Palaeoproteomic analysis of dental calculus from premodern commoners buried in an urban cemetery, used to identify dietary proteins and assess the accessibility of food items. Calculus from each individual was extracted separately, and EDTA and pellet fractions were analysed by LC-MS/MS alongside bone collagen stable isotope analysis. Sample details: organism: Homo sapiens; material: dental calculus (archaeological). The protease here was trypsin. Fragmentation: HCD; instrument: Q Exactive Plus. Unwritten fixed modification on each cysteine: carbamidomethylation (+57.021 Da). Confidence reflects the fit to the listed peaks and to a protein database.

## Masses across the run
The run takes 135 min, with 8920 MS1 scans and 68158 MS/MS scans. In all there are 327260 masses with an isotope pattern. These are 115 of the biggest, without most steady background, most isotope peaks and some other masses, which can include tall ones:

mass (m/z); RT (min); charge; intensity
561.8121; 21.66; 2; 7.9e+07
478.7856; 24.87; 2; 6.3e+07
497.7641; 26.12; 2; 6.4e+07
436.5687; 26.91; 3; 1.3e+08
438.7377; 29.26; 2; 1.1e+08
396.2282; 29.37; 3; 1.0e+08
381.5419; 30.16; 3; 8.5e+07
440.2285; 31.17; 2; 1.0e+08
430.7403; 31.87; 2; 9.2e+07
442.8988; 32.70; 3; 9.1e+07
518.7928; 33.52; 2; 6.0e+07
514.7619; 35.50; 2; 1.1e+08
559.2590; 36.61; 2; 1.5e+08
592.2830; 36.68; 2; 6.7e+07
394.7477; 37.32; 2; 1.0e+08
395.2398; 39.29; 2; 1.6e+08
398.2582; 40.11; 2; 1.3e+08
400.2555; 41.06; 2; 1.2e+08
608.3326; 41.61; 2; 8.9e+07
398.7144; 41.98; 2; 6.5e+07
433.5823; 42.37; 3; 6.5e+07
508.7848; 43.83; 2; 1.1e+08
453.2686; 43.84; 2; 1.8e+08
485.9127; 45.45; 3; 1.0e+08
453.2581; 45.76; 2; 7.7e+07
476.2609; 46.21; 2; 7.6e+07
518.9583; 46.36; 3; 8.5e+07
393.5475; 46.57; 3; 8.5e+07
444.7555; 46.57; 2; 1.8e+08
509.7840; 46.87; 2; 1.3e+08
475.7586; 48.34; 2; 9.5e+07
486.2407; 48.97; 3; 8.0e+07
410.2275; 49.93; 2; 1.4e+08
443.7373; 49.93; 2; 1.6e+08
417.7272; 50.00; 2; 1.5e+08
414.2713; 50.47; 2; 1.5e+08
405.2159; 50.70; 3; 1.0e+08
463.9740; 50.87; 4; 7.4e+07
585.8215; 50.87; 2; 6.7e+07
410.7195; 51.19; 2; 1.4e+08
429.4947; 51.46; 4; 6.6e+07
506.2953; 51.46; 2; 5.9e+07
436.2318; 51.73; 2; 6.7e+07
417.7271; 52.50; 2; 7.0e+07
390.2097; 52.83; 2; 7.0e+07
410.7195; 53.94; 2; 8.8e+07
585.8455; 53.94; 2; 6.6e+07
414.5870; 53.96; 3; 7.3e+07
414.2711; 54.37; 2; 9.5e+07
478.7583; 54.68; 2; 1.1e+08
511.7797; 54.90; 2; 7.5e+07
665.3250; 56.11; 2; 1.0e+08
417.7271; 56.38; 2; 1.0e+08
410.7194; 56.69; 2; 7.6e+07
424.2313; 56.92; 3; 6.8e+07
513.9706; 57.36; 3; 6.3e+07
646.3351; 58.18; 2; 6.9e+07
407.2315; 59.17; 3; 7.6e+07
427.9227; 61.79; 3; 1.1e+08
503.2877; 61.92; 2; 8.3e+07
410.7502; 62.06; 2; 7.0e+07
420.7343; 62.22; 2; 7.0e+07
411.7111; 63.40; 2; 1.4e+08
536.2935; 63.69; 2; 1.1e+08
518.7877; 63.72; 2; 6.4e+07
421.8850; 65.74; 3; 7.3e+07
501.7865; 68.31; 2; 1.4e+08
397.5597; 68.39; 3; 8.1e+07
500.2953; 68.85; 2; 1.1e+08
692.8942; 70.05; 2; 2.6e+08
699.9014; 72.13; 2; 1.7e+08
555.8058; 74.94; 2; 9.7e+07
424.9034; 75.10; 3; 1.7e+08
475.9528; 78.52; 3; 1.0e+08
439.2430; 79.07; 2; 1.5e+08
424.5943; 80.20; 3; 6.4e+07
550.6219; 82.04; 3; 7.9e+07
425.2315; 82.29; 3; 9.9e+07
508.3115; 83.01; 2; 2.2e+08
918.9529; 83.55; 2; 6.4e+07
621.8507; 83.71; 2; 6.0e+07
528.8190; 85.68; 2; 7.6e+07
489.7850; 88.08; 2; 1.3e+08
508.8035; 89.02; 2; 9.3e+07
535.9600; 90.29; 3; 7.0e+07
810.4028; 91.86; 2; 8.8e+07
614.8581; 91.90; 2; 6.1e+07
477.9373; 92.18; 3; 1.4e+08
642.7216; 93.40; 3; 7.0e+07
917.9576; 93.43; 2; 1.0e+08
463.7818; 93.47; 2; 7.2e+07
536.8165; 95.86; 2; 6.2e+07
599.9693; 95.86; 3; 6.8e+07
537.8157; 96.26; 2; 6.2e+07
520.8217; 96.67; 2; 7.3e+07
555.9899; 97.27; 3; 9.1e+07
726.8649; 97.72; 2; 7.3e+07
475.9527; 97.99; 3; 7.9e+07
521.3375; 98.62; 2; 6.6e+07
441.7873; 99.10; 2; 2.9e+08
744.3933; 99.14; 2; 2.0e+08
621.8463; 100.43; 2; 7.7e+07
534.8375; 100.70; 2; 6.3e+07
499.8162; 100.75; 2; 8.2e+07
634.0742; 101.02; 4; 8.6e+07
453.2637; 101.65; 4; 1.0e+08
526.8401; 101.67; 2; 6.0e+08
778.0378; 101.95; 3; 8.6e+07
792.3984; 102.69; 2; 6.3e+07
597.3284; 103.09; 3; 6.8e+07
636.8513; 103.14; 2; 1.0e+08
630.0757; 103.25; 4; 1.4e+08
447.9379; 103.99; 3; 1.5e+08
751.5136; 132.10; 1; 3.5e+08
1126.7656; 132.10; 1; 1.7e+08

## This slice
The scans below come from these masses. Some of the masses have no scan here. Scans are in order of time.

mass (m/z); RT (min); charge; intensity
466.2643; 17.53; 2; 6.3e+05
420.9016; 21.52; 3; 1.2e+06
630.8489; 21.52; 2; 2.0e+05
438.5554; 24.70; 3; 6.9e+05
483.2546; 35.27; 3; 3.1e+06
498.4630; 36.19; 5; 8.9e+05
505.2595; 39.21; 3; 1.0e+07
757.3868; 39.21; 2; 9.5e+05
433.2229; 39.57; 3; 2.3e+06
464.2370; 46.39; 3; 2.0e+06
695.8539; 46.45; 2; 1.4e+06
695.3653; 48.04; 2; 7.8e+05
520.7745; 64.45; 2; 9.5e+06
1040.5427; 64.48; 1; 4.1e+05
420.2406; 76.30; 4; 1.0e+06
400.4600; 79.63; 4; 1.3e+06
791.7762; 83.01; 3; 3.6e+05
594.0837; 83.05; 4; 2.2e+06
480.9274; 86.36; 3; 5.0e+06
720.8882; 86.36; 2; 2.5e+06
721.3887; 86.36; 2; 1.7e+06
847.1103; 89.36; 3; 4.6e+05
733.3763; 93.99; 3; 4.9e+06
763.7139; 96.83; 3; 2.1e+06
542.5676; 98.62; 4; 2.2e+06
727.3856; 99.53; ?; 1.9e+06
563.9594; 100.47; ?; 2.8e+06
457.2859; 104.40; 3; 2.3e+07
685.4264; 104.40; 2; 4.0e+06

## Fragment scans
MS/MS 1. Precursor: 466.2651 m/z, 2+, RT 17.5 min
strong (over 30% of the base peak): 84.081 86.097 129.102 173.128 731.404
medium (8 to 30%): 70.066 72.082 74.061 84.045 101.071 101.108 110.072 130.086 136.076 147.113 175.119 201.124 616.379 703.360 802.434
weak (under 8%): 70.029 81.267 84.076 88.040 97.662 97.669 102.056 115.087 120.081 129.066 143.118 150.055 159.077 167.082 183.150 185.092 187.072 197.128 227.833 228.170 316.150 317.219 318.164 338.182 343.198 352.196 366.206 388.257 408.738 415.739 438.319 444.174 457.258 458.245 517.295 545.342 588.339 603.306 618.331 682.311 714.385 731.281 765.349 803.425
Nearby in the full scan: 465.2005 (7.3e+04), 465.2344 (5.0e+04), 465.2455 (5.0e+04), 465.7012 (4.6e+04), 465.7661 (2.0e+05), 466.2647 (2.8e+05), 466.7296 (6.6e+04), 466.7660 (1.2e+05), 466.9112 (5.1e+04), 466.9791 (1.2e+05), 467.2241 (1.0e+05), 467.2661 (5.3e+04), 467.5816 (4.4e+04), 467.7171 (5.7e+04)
Ions assigned:
72.082 imm. V
74.061 a1
84.045 imm. E-H2O
84.081 imm. K-NH3
86.097 imm. L/I
88.040 imm. D
101.108 imm. K
102.056 imm. E
129.102 y1-H2O
130.086 y1-NH3
147.113 y1
173.128 a2
201.124 b2
316.150 b3
366.206 y6^2
415.739 y7^2
457.258 parent-H2O^2
545.342 y4
616.379 y5
714.385 y6-NH3
731.404 y6
Peptide call: TVDALREK (confidence 0.80) or another sequence or form (confidence 0.20)

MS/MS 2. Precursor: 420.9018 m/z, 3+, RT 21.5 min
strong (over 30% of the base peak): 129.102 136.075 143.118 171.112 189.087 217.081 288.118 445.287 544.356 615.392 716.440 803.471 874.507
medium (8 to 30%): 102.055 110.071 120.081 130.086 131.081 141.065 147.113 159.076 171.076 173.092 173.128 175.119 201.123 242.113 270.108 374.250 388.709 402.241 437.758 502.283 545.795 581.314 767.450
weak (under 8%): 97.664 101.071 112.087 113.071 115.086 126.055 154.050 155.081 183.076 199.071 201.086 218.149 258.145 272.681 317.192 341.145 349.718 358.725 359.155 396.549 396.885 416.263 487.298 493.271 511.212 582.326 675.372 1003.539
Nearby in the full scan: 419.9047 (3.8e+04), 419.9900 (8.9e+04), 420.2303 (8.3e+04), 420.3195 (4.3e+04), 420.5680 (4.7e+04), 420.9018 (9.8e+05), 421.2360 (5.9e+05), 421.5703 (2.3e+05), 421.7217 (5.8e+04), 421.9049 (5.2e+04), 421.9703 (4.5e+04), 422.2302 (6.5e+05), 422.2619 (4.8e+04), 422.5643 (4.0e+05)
Ions assigned:
102.055 imm. E
112.087 imm. R-NH3
129.102 y1-H2O
130.086 y1-NH3
131.081 AS-CO internal
141.065 AS-H2O internal
143.118 a2
147.113 y1
155.081 TA-H2O internal
159.076 AS internal
171.076 ST-H2O internal
171.112 b2
173.092 TA internal
183.076 EA-H2O internal
189.087 ST internal
199.071 SE-H2O internal
201.086 EA internal
201.123 y2-NH3
217.081 SE internal
218.149 y2
258.145 b3
270.108 ASE-H2O internal
272.681 y5^2
288.118 ASE internal
349.718 y7-H2O^2
358.725 y7^2
359.155 ASEA internal
374.250 y3
402.241 y8^2
437.758 y9^2
445.287 y4
493.271 y10-H2O^2
502.283 y10^2
544.356 y5
545.795 y11^2
581.314 y12^2
615.392 y6
716.440 y7
803.471 y8
874.507 y9
Peptide call: VASEASTAVARAK (confidence 0.99)

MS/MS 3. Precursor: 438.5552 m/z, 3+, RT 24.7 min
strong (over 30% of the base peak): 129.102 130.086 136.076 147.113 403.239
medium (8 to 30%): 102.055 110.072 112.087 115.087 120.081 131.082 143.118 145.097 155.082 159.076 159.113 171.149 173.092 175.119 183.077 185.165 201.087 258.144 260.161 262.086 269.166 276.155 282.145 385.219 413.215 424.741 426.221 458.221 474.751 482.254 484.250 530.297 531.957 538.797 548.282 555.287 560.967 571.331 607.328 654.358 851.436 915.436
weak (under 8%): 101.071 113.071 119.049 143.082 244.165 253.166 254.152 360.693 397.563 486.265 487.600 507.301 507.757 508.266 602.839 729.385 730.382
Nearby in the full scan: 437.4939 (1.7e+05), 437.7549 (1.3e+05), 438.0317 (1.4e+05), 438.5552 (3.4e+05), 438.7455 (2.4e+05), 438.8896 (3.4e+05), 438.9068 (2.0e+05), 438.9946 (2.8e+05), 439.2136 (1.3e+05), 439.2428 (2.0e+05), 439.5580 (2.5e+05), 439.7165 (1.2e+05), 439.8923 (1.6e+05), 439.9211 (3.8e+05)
Ions assigned:
102.055 a1
110.072 imm. H
129.102 y1-H2O
130.086 y1-NH3
147.113 y1
173.092 a2
183.077 b2-H2O
201.087 b2
258.144 y2-H2O
262.086 GGM[+15.9949] internal
276.155 y2
282.145 b3-H2O
413.215 y3
426.221 y9-CH4SO^2
458.221 y9^2
484.250 y4
507.757 y10^2
548.282 y11-H2O^2
555.287 y5
654.358 y6
851.436 y9-CH4SO
915.436 y9
Peptide call: EAVVGGM[+15.9949]VAAHEK (confidence 0.99)

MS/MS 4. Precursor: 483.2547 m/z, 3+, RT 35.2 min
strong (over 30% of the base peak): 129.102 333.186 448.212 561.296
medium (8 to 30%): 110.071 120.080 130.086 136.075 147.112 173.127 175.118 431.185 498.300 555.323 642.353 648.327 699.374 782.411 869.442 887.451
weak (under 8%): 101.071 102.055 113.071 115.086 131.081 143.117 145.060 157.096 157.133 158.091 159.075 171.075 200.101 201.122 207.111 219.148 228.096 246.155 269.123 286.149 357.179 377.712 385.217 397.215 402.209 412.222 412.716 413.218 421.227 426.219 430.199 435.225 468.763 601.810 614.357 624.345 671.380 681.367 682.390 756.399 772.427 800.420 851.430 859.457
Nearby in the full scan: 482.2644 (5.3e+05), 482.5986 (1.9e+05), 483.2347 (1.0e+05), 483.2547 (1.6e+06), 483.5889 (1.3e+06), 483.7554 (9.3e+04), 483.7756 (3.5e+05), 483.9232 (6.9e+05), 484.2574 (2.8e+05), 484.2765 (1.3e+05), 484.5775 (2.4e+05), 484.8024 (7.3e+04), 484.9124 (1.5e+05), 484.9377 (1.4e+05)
Ions assigned:
102.055 a1
131.081 GT-CO internal
145.060 GS internal
158.091 y1-NH3
159.075 GT internal
173.127 SL-CO internal
175.118 y1
201.122 SL internal
246.155 y2
269.123 b2-NH3
286.149 b2
333.186 y3
385.217 b3
430.199 y4-H2O
431.185 y4-NH3
435.225 b9-H2O^2
448.212 y4
498.300 b4
555.323 b5
561.296 y5
614.357 a6
624.345 b6-H2O
642.353 b6
648.327 y6
671.380 a7
681.367 b7-H2O
699.374 b7
772.427 a8
782.411 b8-H2O
800.420 b8
859.457 a9
869.442 b9-H2O
887.451 b9
Peptide call: ERVIGSGTSLDSAR (confidence 0.99)

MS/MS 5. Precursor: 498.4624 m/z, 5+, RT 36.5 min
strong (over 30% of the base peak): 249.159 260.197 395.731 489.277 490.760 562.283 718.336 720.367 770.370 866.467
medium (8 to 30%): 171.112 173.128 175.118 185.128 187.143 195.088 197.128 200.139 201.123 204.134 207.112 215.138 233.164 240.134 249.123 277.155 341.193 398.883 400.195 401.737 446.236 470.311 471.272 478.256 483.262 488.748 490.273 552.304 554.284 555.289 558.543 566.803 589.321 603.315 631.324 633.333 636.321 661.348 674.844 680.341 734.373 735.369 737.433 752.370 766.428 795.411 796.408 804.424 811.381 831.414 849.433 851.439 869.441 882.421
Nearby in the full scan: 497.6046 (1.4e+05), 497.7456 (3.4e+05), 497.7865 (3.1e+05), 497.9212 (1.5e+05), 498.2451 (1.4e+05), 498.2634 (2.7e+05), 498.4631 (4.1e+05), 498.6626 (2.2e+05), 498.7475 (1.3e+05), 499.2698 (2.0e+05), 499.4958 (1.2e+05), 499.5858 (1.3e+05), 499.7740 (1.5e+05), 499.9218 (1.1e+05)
Ions assigned:
204.134 y2
240.134 b2-H2O
341.193 y3
555.289 y5
562.283 b9-H2O^2
804.424 b14-H2O^2
Peptide call: EKYDRSKPHVNIGTIGHVDHGK as its M+1 isotope (confidence 0.40) or another sequence or form (confidence 0.60)

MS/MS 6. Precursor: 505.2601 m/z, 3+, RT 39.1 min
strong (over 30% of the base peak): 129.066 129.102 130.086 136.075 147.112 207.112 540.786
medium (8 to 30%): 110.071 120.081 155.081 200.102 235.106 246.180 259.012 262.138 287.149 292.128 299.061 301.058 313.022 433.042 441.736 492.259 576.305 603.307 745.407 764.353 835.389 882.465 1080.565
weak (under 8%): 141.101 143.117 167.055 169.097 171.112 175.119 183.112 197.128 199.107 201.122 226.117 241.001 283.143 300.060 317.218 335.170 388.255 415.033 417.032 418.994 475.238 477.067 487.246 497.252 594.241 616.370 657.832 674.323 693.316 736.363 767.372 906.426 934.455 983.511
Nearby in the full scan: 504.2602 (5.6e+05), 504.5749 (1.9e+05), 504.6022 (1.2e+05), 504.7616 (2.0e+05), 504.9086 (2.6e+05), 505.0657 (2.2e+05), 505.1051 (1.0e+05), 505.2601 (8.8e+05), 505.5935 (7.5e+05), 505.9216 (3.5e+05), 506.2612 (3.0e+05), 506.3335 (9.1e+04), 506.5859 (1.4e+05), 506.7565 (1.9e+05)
Ions assigned:
110.071 imm. H
129.066 b2
129.102 y1-H2O
130.086 y1-NH3
136.075 imm. Y
141.101 AP-CO internal
143.117 VA-CO internal
147.112 y1
169.097 AP internal
171.112 VA internal
199.107 PT internal
200.102 b3
207.112 AY-CO internal
235.106 AY internal
246.180 y2
292.128 GAY internal
317.218 y3
388.255 y4
441.736 y8^2
492.259 y9^2
540.786 y10^2
576.305 y11^2
616.370 y6
657.832 y12^2
693.316 PTHEEV internal
745.407 y7
882.465 y8
983.511 y9
1080.565 y10
Peptide call: AGAYAPTHEEVAAVK (confidence 0.99)

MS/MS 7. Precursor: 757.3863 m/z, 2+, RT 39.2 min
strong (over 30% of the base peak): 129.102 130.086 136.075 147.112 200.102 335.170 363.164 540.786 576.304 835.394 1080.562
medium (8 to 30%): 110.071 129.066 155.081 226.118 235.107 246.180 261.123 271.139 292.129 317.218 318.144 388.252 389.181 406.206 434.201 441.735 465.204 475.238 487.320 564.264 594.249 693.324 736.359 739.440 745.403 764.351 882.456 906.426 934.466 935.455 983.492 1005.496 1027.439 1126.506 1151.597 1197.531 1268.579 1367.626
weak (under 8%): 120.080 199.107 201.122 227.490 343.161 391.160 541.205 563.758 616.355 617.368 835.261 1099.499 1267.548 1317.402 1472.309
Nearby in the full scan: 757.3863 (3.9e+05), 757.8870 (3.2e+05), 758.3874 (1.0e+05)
The same neutral mass as scan 6, in a different charge state and at about the same time. The peaks in common include that scan's y4, y6, y7, y8, y8^2, y10, y10^2 and y11^2.
Ions assigned:
110.071 imm. H
129.066 b2
129.102 y1-H2O
130.086 y1-NH3
136.075 imm. Y
147.112 y1
199.107 PT internal
200.102 b3
235.107 AY internal
246.180 y2
292.129 GAY internal
317.218 y3
335.170 a4
363.164 b4
388.252 y4
406.206 a5
434.201 b5
441.735 y8^2
465.204 PTHE internal
487.320 y5
540.786 y10^2
563.758 b11^2
576.304 y11^2
594.249 PTHEE internal
616.355 y6
745.403 y7
882.456 y8
1027.439 b10
1080.562 y10
1126.506 b11
1151.597 y11
1197.531 b12
1268.579 b13
Peptide call: AGAYAPTHEEVAAVK (confidence 0.99)

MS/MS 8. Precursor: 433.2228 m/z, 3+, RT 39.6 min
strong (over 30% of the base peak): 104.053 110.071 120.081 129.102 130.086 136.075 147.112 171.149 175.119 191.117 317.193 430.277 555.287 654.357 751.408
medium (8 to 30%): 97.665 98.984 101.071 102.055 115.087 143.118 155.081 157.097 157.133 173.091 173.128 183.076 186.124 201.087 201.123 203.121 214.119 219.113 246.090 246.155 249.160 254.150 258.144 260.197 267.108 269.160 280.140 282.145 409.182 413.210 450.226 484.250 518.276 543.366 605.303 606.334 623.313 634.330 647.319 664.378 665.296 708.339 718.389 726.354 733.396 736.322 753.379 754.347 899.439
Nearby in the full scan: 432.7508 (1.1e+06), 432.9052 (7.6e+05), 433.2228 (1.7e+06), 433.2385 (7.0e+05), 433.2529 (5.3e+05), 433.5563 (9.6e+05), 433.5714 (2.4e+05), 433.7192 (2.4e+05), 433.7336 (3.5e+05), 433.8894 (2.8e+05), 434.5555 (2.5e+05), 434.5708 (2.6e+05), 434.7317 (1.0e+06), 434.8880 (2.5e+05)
Against scan 3, the neutral mass is about 16.00 Da lighter. The peaks in common include that scan's b2, y1, y3, y4, y5 and y6. Shifted by that mass, divided by the ion's charge: scan 3's y9 to 899.439, y9^2 to 450.226.
Ions assigned:
102.055 a1
104.053 imm. M
110.071 imm. H
129.102 y1-H2O
130.086 y1-NH3
147.112 y1
173.091 a2
183.076 b2-H2O
201.087 b2
214.119 VGG internal
246.090 GGM internal
258.144 y2-H2O
280.140 AAH internal
282.145 b3-H2O
409.182 AAHE internal
413.210 y3
450.226 y9^2
484.250 y4
555.287 y5
654.357 y6
899.439 y9
Peptide call: EAVVGGMVAAHEK (confidence 0.99)

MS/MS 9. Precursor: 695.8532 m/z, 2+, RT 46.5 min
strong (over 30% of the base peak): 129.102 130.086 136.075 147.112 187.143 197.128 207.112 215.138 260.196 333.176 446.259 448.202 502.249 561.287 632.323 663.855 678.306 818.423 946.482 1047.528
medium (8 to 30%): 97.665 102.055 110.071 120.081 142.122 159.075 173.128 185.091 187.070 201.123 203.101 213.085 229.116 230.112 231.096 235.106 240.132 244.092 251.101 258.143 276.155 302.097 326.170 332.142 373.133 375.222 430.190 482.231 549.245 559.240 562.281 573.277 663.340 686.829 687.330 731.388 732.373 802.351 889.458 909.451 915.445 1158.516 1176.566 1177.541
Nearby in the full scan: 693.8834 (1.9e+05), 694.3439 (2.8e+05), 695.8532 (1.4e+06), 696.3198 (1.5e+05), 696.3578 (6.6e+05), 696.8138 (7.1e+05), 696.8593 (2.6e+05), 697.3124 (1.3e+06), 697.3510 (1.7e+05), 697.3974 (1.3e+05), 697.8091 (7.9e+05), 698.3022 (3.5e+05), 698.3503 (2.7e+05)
Ions assigned:
102.055 imm. E
129.102 y1-H2O
130.086 y1-NH3
147.112 y1
159.075 TG internal
187.070 AN[+0.9840] internal
187.143 a2
197.128 b2-H2O
201.123 DL-CO internal
203.101 TE-CO internal
213.085 TE-H2O internal
215.138 b2
229.116 DL internal
230.112 TGA internal
231.096 TE internal
240.132 ASV-H2O internal
258.143 ASV internal
260.196 y2
302.097 N[+0.9840]AD internal
326.170 b3-H2O
332.142 TET internal
373.133 AN[+0.9840]AD internal
375.222 y3
446.259 y4
502.249 b5
561.287 y5
632.323 y6
731.388 y7
818.423 y8
889.458 y9
946.482 y10
1047.528 y11
1176.566 y12
Peptide call: ITETGASVAN[+0.9840]ADLK (confidence 0.99)

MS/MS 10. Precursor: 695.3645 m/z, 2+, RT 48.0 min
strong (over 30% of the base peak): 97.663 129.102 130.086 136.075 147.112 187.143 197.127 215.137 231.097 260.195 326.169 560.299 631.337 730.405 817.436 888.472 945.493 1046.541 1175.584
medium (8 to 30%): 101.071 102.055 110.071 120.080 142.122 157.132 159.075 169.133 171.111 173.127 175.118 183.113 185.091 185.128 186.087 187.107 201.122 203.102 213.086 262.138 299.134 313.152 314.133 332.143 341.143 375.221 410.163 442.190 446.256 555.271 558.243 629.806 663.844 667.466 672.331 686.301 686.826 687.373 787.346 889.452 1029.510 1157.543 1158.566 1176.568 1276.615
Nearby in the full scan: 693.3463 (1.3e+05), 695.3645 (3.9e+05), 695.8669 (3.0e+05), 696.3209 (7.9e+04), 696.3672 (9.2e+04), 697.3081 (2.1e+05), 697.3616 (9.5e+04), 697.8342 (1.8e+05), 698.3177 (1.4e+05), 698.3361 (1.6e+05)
Relative to scan 9, the neutral mass is about 0.98 Da lighter. Shared peaks include scan 9's b2, y1, y2, y3 and y4. Shifted by that mass: that scan's y5 to 560.299, y6 to 631.337, y7 to 730.405, y8 to 817.436, y9 to 888.472.
Ions assigned:
102.055 imm. E
129.102 y1-H2O
130.086 y1-NH3
147.112 y1
159.075 TG internal
171.111 VA internal
186.087 AN internal
187.107 SV internal
187.143 a2
197.127 b2-H2O
203.102 TE-CO internal
213.086 TE-H2O internal
215.137 b2
231.097 TE internal
260.195 y2
314.133 TET-H2O internal
326.169 b3-H2O
332.143 TET internal
375.221 y3
446.256 y4
555.271 b6-H2O
560.299 y5
631.337 y6
730.405 y7
817.436 y8
888.472 y9
945.493 y10
1029.510 y11-NH3
1046.541 y11
1158.566 y12-NH3
1175.584 y12
Peptide call: ITETGASVANADLK (confidence 0.99)

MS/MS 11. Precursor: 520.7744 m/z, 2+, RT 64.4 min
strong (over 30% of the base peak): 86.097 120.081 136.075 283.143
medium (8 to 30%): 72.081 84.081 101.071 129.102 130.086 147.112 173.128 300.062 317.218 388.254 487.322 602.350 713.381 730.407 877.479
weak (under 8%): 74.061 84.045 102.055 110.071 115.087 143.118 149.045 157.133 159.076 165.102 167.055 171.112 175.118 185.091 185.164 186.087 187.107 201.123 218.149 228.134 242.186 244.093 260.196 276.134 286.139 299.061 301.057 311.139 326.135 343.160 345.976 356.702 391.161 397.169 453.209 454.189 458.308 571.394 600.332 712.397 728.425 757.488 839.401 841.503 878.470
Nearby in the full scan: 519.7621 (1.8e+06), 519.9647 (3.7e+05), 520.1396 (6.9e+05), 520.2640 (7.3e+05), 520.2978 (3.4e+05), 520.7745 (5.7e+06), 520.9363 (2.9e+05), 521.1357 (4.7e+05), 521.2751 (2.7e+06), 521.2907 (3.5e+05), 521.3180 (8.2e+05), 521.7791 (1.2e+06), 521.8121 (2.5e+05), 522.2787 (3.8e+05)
Ions assigned:
72.081 imm. V
84.045 imm. Q-NH3
84.081 imm. K-NH3
86.097 imm. L/I
101.071 imm. Q
120.081 imm. F
129.102 y1-H2O
130.086 y1-NH3
136.075 imm. Y
143.118 VA-CO internal
147.112 y1
171.112 VA internal
228.134 VAG internal
242.186 y2-H2O
244.093 QD internal
260.196 y2
276.134 FQ internal
283.143 a2
286.139 DVA internal
311.139 b2
317.218 y3
343.160 QDV internal
356.702 y7-H2O^2
388.254 y4
391.161 FQD internal
487.322 y5
602.350 y6
712.397 y7-H2O
713.381 y7-NH3
730.407 y7
877.479 y8
Peptide call: YFQDVAGLK (confidence 0.99)

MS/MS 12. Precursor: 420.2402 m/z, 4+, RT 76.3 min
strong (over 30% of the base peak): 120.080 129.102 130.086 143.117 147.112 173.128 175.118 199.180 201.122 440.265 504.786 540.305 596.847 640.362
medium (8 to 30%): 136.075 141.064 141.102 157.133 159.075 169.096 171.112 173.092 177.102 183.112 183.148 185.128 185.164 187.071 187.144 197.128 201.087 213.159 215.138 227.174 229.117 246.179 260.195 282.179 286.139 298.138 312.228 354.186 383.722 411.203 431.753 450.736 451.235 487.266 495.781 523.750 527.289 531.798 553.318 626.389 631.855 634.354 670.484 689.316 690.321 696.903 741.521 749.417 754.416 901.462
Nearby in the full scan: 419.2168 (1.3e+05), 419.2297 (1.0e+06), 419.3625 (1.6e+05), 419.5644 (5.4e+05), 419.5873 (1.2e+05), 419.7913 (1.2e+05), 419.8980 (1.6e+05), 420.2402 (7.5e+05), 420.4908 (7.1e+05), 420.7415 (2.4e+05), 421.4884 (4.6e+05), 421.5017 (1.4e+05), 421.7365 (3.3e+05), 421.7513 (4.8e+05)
Ions assigned:
143.117 a2
171.112 b2
175.118 y1
286.139 b3
383.722 y6^2
431.753 y7-NH3^2
440.265 y7^2
495.781 y8-H2O^2
504.786 y8^2
540.305 y9^2
553.318 y4
596.847 y10^2
640.362 y11^2
696.903 y12^2
749.417 y6-NH3
754.416 y13^2
Peptide call: VADLSLAELGRHQIR (confidence 0.99)

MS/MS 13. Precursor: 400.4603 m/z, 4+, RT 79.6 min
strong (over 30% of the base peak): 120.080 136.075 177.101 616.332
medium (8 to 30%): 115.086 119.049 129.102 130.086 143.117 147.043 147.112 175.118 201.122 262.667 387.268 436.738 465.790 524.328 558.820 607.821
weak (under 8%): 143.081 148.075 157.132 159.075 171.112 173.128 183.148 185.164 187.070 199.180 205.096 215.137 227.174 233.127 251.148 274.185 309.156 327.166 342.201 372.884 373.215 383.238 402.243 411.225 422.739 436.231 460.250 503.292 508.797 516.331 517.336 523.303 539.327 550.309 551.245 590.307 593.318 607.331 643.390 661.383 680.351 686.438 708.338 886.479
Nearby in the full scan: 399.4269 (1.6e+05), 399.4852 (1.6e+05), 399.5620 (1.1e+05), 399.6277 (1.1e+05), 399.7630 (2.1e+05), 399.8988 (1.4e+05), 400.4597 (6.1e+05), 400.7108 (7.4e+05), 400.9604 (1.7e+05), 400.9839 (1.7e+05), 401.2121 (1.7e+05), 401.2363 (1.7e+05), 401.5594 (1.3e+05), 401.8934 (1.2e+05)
Ions assigned:
120.080 imm. F
136.075 imm. Y
159.075 DA-CO internal
175.118 y1
177.101 GF-CO internal
187.070 DA internal
205.096 GF internal
251.148 LH internal
262.667 y4^2
274.185 y2
372.884 y9^3
373.215 y9^3 isotope
387.268 y3
411.225 y10^3
460.250 y11^3
465.790 y7^2
523.303 y8^2
524.328 y4
550.309 y9-NH3^2
558.820 y9^2
607.331 y10-H2O^2
607.821 y10-NH3^2
616.332 y10^2
661.383 y5
Peptide call: YGFDADRLHHLVR (confidence 0.99)

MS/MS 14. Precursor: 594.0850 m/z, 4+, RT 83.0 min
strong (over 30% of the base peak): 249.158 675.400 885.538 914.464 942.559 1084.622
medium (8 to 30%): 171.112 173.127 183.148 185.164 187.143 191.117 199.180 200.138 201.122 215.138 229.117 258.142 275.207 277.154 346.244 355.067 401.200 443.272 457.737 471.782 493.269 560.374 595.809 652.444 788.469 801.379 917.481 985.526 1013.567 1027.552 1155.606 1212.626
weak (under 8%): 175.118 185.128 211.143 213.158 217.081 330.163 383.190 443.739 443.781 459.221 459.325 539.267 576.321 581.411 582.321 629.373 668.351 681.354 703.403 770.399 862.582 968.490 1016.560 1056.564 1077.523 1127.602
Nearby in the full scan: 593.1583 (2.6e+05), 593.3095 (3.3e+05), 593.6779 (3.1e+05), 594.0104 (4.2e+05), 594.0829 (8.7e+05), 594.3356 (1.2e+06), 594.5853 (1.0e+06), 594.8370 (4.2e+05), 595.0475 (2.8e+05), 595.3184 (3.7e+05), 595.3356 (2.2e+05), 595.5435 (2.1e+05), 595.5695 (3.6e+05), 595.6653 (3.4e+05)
Ions assigned:
171.112 LG internal
183.148 PI-CO internal
185.128 IA internal
185.164 LV-CO internal
187.143 TI-CO internal
200.138 AK internal
201.122 ID-CO internal
211.143 PI internal
213.158 LV internal
215.138 TI internal
217.081 SE internal
229.117 ID internal
249.158 a2
258.142 LGS internal
275.207 y2
277.154 b2
330.163 IDT internal
346.244 y3
383.190 GPID internal
401.200 DTIA internal
443.272 y8^2
459.325 y4
471.782 y9^2
539.267 b10^2
560.374 y5
595.809 b11^2
675.400 y6
885.538 y8
942.559 y9
1077.523 b10
1084.622 y11
Peptide call: YLGSEGIRSNLVAAGPIDTIAKK (confidence 0.99)

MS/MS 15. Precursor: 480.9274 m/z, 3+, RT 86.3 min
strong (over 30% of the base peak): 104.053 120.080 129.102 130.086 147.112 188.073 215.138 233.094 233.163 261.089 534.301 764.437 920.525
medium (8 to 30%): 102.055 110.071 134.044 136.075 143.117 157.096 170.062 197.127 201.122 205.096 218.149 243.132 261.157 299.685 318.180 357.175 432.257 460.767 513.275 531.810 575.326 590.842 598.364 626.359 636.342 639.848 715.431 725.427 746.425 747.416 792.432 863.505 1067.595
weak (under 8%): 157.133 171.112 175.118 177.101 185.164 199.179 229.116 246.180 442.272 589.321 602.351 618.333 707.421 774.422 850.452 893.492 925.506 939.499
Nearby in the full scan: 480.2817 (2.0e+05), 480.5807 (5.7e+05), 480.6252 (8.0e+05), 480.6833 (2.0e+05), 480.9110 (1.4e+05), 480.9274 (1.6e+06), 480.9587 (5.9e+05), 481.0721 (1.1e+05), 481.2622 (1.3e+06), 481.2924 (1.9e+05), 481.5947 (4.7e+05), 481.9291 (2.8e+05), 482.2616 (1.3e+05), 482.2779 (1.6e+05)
Ions assigned:
102.055 imm. E
104.053 imm. M
120.080 imm. F
129.102 y1-H2O
130.086 y1-NH3
136.075 imm. Y
143.117 VA-CO internal
147.112 y1
157.096 GV internal
171.112 VA internal
177.101 FG-CO internal
201.122 y2-NH3
205.096 FG internal
215.138 EI-CO internal
218.149 y2
233.094 a2
233.163 IF-CO internal
243.132 EI internal
261.089 b2
261.157 IF internal
318.180 IFG internal
432.257 y8^2
460.767 y9^2
534.301 y10^2
590.842 y11^2
707.421 y6
747.416 y7-NH3
764.437 y7
863.505 y8
920.525 y9
1067.595 y10
Peptide call: MEIFGVGYRVAAK (confidence 0.99)

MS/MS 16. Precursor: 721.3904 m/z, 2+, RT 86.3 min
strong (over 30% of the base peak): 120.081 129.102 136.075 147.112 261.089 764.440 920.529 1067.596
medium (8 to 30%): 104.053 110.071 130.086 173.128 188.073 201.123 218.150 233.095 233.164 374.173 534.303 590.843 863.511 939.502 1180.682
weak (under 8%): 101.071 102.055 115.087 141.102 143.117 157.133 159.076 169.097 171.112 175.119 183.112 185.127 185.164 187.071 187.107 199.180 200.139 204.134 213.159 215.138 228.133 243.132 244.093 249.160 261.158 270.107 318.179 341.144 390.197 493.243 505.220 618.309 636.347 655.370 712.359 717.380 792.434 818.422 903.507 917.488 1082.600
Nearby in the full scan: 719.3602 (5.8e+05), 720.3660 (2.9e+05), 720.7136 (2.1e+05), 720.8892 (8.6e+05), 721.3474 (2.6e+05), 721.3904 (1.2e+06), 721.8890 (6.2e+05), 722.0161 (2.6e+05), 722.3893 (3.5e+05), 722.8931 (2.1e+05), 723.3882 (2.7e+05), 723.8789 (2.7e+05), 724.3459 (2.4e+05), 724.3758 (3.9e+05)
Ions assigned:
102.055 imm. E
104.053 imm. M
120.081 imm. F
129.102 y1-H2O
130.086 y1-NH3
136.075 imm. Y
143.117 VA-CO internal
147.112 y1
171.112 VA internal
200.139 y2-H2O
201.123 y2-NH3
215.138 EI-CO internal
218.150 y2
233.095 a2
233.164 IF-CO internal
243.132 EI internal
261.089 b2
261.158 IF internal
318.179 IFG internal
374.173 b3
534.303 y10^2
590.843 y11^2
655.370 y12^2
764.440 y7
863.511 y8
903.507 y9-NH3
920.529 y9
1067.596 y10
1180.682 y11
Peptide call: MEIFGVGYRVAAK as its M+1 isotope (confidence 0.99)

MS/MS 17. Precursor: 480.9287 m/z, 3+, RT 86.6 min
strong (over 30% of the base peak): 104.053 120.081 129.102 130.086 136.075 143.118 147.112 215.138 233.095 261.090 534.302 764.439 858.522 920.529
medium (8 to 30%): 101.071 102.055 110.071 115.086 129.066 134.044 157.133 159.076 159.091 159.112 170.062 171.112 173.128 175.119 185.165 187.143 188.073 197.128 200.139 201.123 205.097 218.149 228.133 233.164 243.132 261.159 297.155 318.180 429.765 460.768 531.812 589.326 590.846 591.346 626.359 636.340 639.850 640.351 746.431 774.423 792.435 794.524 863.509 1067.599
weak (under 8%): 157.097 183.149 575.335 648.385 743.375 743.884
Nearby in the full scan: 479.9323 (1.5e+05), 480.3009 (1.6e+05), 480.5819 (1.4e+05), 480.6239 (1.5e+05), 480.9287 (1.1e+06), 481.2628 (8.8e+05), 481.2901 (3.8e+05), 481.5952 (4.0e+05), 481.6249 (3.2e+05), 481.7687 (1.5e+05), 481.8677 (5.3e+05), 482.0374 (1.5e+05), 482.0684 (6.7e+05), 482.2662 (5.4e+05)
The same precursor as scan 15 and at about the same time. Shared peaks include that scan's y2, y7, y8, y9, y9^2, y10, y10^2 and y11^2.
Ions assigned:
102.055 imm. E
104.053 imm. M
120.081 imm. F
129.102 y1-H2O
130.086 y1-NH3
136.075 imm. Y
143.118 VA-CO internal
147.112 y1
157.097 GV internal
171.112 VA internal
200.139 y2-H2O
201.123 y2-NH3
205.097 FG internal
215.138 EI-CO internal
218.149 y2
233.095 a2
233.164 IF-CO internal
243.132 EI internal
261.090 b2
261.159 IF internal
318.180 IFG internal
460.768 y9^2
534.302 y10^2
590.846 y11^2
591.346 y11^2 isotope
764.439 y7
863.509 y8
920.529 y9
1067.599 y10
Peptide call: MEIFGVGYRVAAK (confidence 0.99)

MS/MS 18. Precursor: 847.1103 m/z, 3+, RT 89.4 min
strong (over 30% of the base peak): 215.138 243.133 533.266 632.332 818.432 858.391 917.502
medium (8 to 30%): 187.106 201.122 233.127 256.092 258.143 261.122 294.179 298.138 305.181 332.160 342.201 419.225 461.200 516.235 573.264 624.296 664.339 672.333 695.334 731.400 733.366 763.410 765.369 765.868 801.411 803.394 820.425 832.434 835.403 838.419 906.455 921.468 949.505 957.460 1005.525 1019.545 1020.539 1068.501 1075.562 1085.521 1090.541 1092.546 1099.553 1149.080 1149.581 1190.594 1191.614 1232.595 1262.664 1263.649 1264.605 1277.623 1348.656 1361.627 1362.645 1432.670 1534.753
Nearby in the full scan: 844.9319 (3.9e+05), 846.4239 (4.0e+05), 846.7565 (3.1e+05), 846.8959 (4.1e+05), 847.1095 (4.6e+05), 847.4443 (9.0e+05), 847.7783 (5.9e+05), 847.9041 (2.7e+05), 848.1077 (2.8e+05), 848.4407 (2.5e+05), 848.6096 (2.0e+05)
Ions assigned:
187.106 VS internal
201.122 TV internal
215.138 a2
243.133 b2
258.143 SVA internal
305.181 y3
342.201 b3
419.225 y4
516.235 y5-NH3
533.266 y5
632.332 y6
731.400 y7
733.366 y23^3
801.411 y8-NH3
818.432 y8
906.455 b9
917.502 y9
1005.525 b10
1075.562 y11
1090.541 y23-H2O^2
1092.546 b11
1099.553 y23^2
1149.080 y24^2
1149.581 y24^2 isotope
1190.594 y12
1191.614 b12
1262.664 b13
1277.623 y13
1348.656 y14
1534.753 y16
Peptide call: LEVGSSPVHVSVASDGTVSVVNNASK (confidence 0.90)

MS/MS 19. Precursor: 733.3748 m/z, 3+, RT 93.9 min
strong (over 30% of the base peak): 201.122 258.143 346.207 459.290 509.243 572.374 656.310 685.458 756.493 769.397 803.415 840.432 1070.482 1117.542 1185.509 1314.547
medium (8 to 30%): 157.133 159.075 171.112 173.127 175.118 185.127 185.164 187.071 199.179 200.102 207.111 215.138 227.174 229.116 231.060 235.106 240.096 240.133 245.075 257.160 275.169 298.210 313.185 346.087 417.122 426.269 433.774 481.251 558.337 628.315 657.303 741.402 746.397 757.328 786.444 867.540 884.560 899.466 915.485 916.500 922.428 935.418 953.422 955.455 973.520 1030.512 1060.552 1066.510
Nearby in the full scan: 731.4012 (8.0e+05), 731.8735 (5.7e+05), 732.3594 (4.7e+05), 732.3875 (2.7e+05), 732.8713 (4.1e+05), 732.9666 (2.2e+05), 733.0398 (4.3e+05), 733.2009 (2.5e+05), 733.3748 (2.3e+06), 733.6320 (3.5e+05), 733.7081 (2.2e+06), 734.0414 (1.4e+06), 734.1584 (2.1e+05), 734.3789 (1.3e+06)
Ions assigned:
157.133 IA-CO internal
159.075 AD-CO internal
185.127 IA internal
187.071 AD internal
199.179 IL-CO internal
200.102 QA internal
227.174 IL internal
231.060 DD internal
245.075 DE internal
257.160 y2-H2O
258.143 y2-NH3
275.169 y2
298.210 AIL internal
313.185 QAI internal
346.087 DDD internal
346.207 y3
417.122 ADDD internal
426.269 QAIL internal
459.290 y4
481.251 a5
509.243 b5
572.374 y5
628.315 a6
656.310 b6
685.458 y6
741.402 a7
756.493 y7
757.328 b14^2
769.397 b7
840.432 b8
884.560 y8
955.455 b9
1070.482 b10
1185.509 b11
1314.547 b12
Peptide call: SGNIHFIADDDEQAILIAQK (confidence 0.99)

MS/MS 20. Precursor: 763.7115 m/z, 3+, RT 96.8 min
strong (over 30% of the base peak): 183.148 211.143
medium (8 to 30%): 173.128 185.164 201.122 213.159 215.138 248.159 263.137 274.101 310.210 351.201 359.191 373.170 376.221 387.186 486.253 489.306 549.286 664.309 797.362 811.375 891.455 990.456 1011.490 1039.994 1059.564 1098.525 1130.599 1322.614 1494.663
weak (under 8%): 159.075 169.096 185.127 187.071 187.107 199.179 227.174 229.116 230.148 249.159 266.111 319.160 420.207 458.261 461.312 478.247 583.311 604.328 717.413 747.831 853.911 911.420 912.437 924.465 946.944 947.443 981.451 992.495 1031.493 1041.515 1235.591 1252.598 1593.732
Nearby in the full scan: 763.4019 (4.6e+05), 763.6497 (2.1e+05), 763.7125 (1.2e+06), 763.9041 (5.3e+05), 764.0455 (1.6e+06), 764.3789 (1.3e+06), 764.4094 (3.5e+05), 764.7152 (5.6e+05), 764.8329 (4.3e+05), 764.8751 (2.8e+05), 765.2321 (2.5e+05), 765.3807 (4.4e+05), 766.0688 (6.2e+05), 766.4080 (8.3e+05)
Ions assigned:
159.075 SA internal
169.096 VS-H2O internal
173.128 SI-CO internal
183.148 a2
185.164 IV-CO internal
187.071 AD internal
187.107 VS internal
201.122 SI internal
211.143 b2
213.159 IV internal
229.116 DI internal
230.148 y2-H2O
248.159 y2
274.101 SAD internal
310.210 b3
359.191 y3-H2O
373.170 VSAD internal
387.186 SADI internal
478.247 y4
549.286 y5
583.311 b6
664.309 y6
747.831 y14^2
797.362 y15^2
811.375 y7
853.911 y16^2
911.420 y17^2
924.465 y8
946.944 y18^2
947.443 y18^2 isotope
981.451 y19-H2O^2
990.456 y19^2
1011.490 y9
1031.493 y20-NH3^2
1039.994 y20^2
1098.525 y10
1235.591 y11
1322.614 y12
1494.663 y14
1593.732 y15
Peptide call: PIVSADIVGDSHSSIFDATETK (confidence 0.99)

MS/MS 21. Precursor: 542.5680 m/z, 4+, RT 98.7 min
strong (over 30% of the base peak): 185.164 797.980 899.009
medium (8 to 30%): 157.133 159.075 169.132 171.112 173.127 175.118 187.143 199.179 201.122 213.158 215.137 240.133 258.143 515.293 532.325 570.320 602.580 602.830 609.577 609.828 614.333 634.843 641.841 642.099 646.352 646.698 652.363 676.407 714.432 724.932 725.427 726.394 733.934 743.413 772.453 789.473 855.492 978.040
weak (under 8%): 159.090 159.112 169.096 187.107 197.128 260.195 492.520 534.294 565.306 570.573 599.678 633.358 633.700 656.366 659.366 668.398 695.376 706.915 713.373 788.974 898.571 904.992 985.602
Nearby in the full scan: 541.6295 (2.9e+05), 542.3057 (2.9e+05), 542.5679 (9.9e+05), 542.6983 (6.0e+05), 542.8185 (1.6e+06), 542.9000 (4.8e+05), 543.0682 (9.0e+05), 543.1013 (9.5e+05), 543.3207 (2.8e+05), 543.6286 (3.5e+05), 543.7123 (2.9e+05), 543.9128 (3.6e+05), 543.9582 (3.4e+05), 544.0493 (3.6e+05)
Ions assigned:
185.164 a2
187.143 y3^2
213.158 b2
260.195 y2
532.325 y14^3
599.678 y16^3
633.358 y17^3
652.363 y18^3
788.974 y14-H2O^2
789.473 y14-NH3^2
797.980 y14^2
855.492 y15^2
899.009 y16^2
978.040 y18^2
Peptide call: VLGTSDPEAVRTVLRAELLK (confidence 0.85) or another sequence or form (confidence 0.15)

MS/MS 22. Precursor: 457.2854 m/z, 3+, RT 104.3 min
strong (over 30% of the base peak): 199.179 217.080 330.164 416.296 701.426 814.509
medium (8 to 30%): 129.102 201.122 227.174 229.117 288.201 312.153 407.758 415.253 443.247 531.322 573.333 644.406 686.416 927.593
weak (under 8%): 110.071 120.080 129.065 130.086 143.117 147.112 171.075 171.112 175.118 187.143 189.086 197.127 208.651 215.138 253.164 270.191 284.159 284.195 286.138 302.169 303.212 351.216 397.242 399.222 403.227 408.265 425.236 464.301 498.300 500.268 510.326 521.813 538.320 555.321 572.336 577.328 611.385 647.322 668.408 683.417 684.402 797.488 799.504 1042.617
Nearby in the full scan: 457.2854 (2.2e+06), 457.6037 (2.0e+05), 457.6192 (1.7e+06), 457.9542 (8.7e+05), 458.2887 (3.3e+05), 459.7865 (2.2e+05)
Ions assigned:
129.102 y1-H2O
130.086 y1-NH3
143.117 IG-CO internal
147.112 y1
171.112 IG internal
187.143 LT-CO internal
189.086 TD-CO internal
197.127 LT-H2O internal
199.179 a2
201.122 DI-CO internal
208.651 y3^2
215.138 LT internal
217.080 TD internal
227.174 b2
229.117 DI internal
270.191 IR internal
284.195 IIG internal
286.138 GLD internal
303.212 y2
312.153 LTD-H2O internal
330.164 LTD internal
351.216 y6^2
399.222 DIIG internal
407.758 y7^2
415.253 a4
416.296 y3
425.236 b4-H2O
443.247 b4
464.301 y8^2
498.300 LDIR internal
521.813 y9^2
531.322 y4
538.320 b5-H2O
572.336 y10^2
644.406 y5
683.417 y6-H2O
684.402 y6-NH3
701.426 y6
797.488 y7-NH3
814.509 y7
927.593 y8
1042.617 y9
Peptide call: LLTDIIGLDIRK (confidence 0.99)

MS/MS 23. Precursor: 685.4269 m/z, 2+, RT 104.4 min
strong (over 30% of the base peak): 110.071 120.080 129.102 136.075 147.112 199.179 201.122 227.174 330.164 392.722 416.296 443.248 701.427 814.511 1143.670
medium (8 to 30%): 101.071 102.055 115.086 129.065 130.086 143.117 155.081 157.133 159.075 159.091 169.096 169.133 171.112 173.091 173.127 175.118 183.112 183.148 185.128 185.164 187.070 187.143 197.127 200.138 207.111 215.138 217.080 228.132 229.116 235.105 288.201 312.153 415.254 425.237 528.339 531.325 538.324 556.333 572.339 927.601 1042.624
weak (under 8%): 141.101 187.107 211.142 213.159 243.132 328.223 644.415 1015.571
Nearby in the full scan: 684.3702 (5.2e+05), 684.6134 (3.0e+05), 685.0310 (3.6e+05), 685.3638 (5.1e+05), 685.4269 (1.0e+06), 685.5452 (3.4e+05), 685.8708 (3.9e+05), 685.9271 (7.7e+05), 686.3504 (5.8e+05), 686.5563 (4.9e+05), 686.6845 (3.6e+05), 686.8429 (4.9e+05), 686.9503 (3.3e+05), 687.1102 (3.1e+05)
The same neutral mass as scan 22, at another charge and at about the same time. Recurring here: that scan's y3, y4, y5, y6, y7, y8, y9 and y10^2.
Ions assigned:
129.102 y1-H2O
130.086 y1-NH3
143.117 IG-CO internal
147.112 y1
171.112 IG internal
187.143 LT-CO internal
197.127 LT-H2O internal
199.179 a2
201.122 DI-CO internal
215.138 LT internal
217.080 TD internal
227.174 b2
229.116 DI internal
312.153 LTD-H2O internal
328.223 b3
330.164 LTD internal
415.254 a4
416.296 y3
425.237 b4-H2O
443.248 b4
528.339 a5
531.325 y4
538.324 b5-H2O
556.333 b5
572.339 y10^2
644.415 y5
701.427 y6
814.511 y7
927.601 y8
1042.624 y9
1143.670 y10
Peptide call: LLTDIIGLDIRK (confidence 0.99)

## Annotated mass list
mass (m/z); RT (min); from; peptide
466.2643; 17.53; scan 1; TVDALREK (uncertain)
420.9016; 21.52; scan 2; VASEASTAVARAK
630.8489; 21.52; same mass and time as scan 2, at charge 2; VASEASTAVARAK
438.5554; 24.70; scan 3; EAVVGGM[+15.9949]VAAHEK
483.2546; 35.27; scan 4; ERVIGSGTSLDSAR
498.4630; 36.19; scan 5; EKYDRSKPHVNIGTIGHVDHGK as its M+1 isotope (only a guess)
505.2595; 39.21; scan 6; AGAYAPTHEEVAAVK
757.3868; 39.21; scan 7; AGAYAPTHEEVAAVK
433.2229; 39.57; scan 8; EAVVGGMVAAHEK
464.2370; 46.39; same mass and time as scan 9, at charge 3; ITETGASVAN[+0.9840]ADLK
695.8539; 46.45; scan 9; ITETGASVAN[+0.9840]ADLK
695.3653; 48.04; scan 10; ITETGASVANADLK
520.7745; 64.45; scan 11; YFQDVAGLK
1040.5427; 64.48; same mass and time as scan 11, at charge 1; YFQDVAGLK
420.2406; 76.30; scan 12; VADLSLAELGRHQIR
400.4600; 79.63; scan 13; YGFDADRLHHLVR
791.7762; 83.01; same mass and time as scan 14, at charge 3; YLGSEGIRSNLVAAGPIDTIAKK
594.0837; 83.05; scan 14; YLGSEGIRSNLVAAGPIDTIAKK
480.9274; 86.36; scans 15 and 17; MEIFGVGYRVAAK
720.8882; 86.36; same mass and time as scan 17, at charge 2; MEIFGVGYRVAAK
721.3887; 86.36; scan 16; MEIFGVGYRVAAK as its M+1 isotope
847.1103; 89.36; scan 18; LEVGSSPVHVSVASDGTVSVVNNASK
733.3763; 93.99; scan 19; SGNIHFIADDDEQAILIAQK
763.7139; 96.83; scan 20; PIVSADIVGDSHSSIFDATETK
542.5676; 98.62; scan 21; VLGTSDPEAVRTVLRAELLK
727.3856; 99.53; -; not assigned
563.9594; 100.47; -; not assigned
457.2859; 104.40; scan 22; LLTDIIGLDIRK
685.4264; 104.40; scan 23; LLTDIIGLDIRK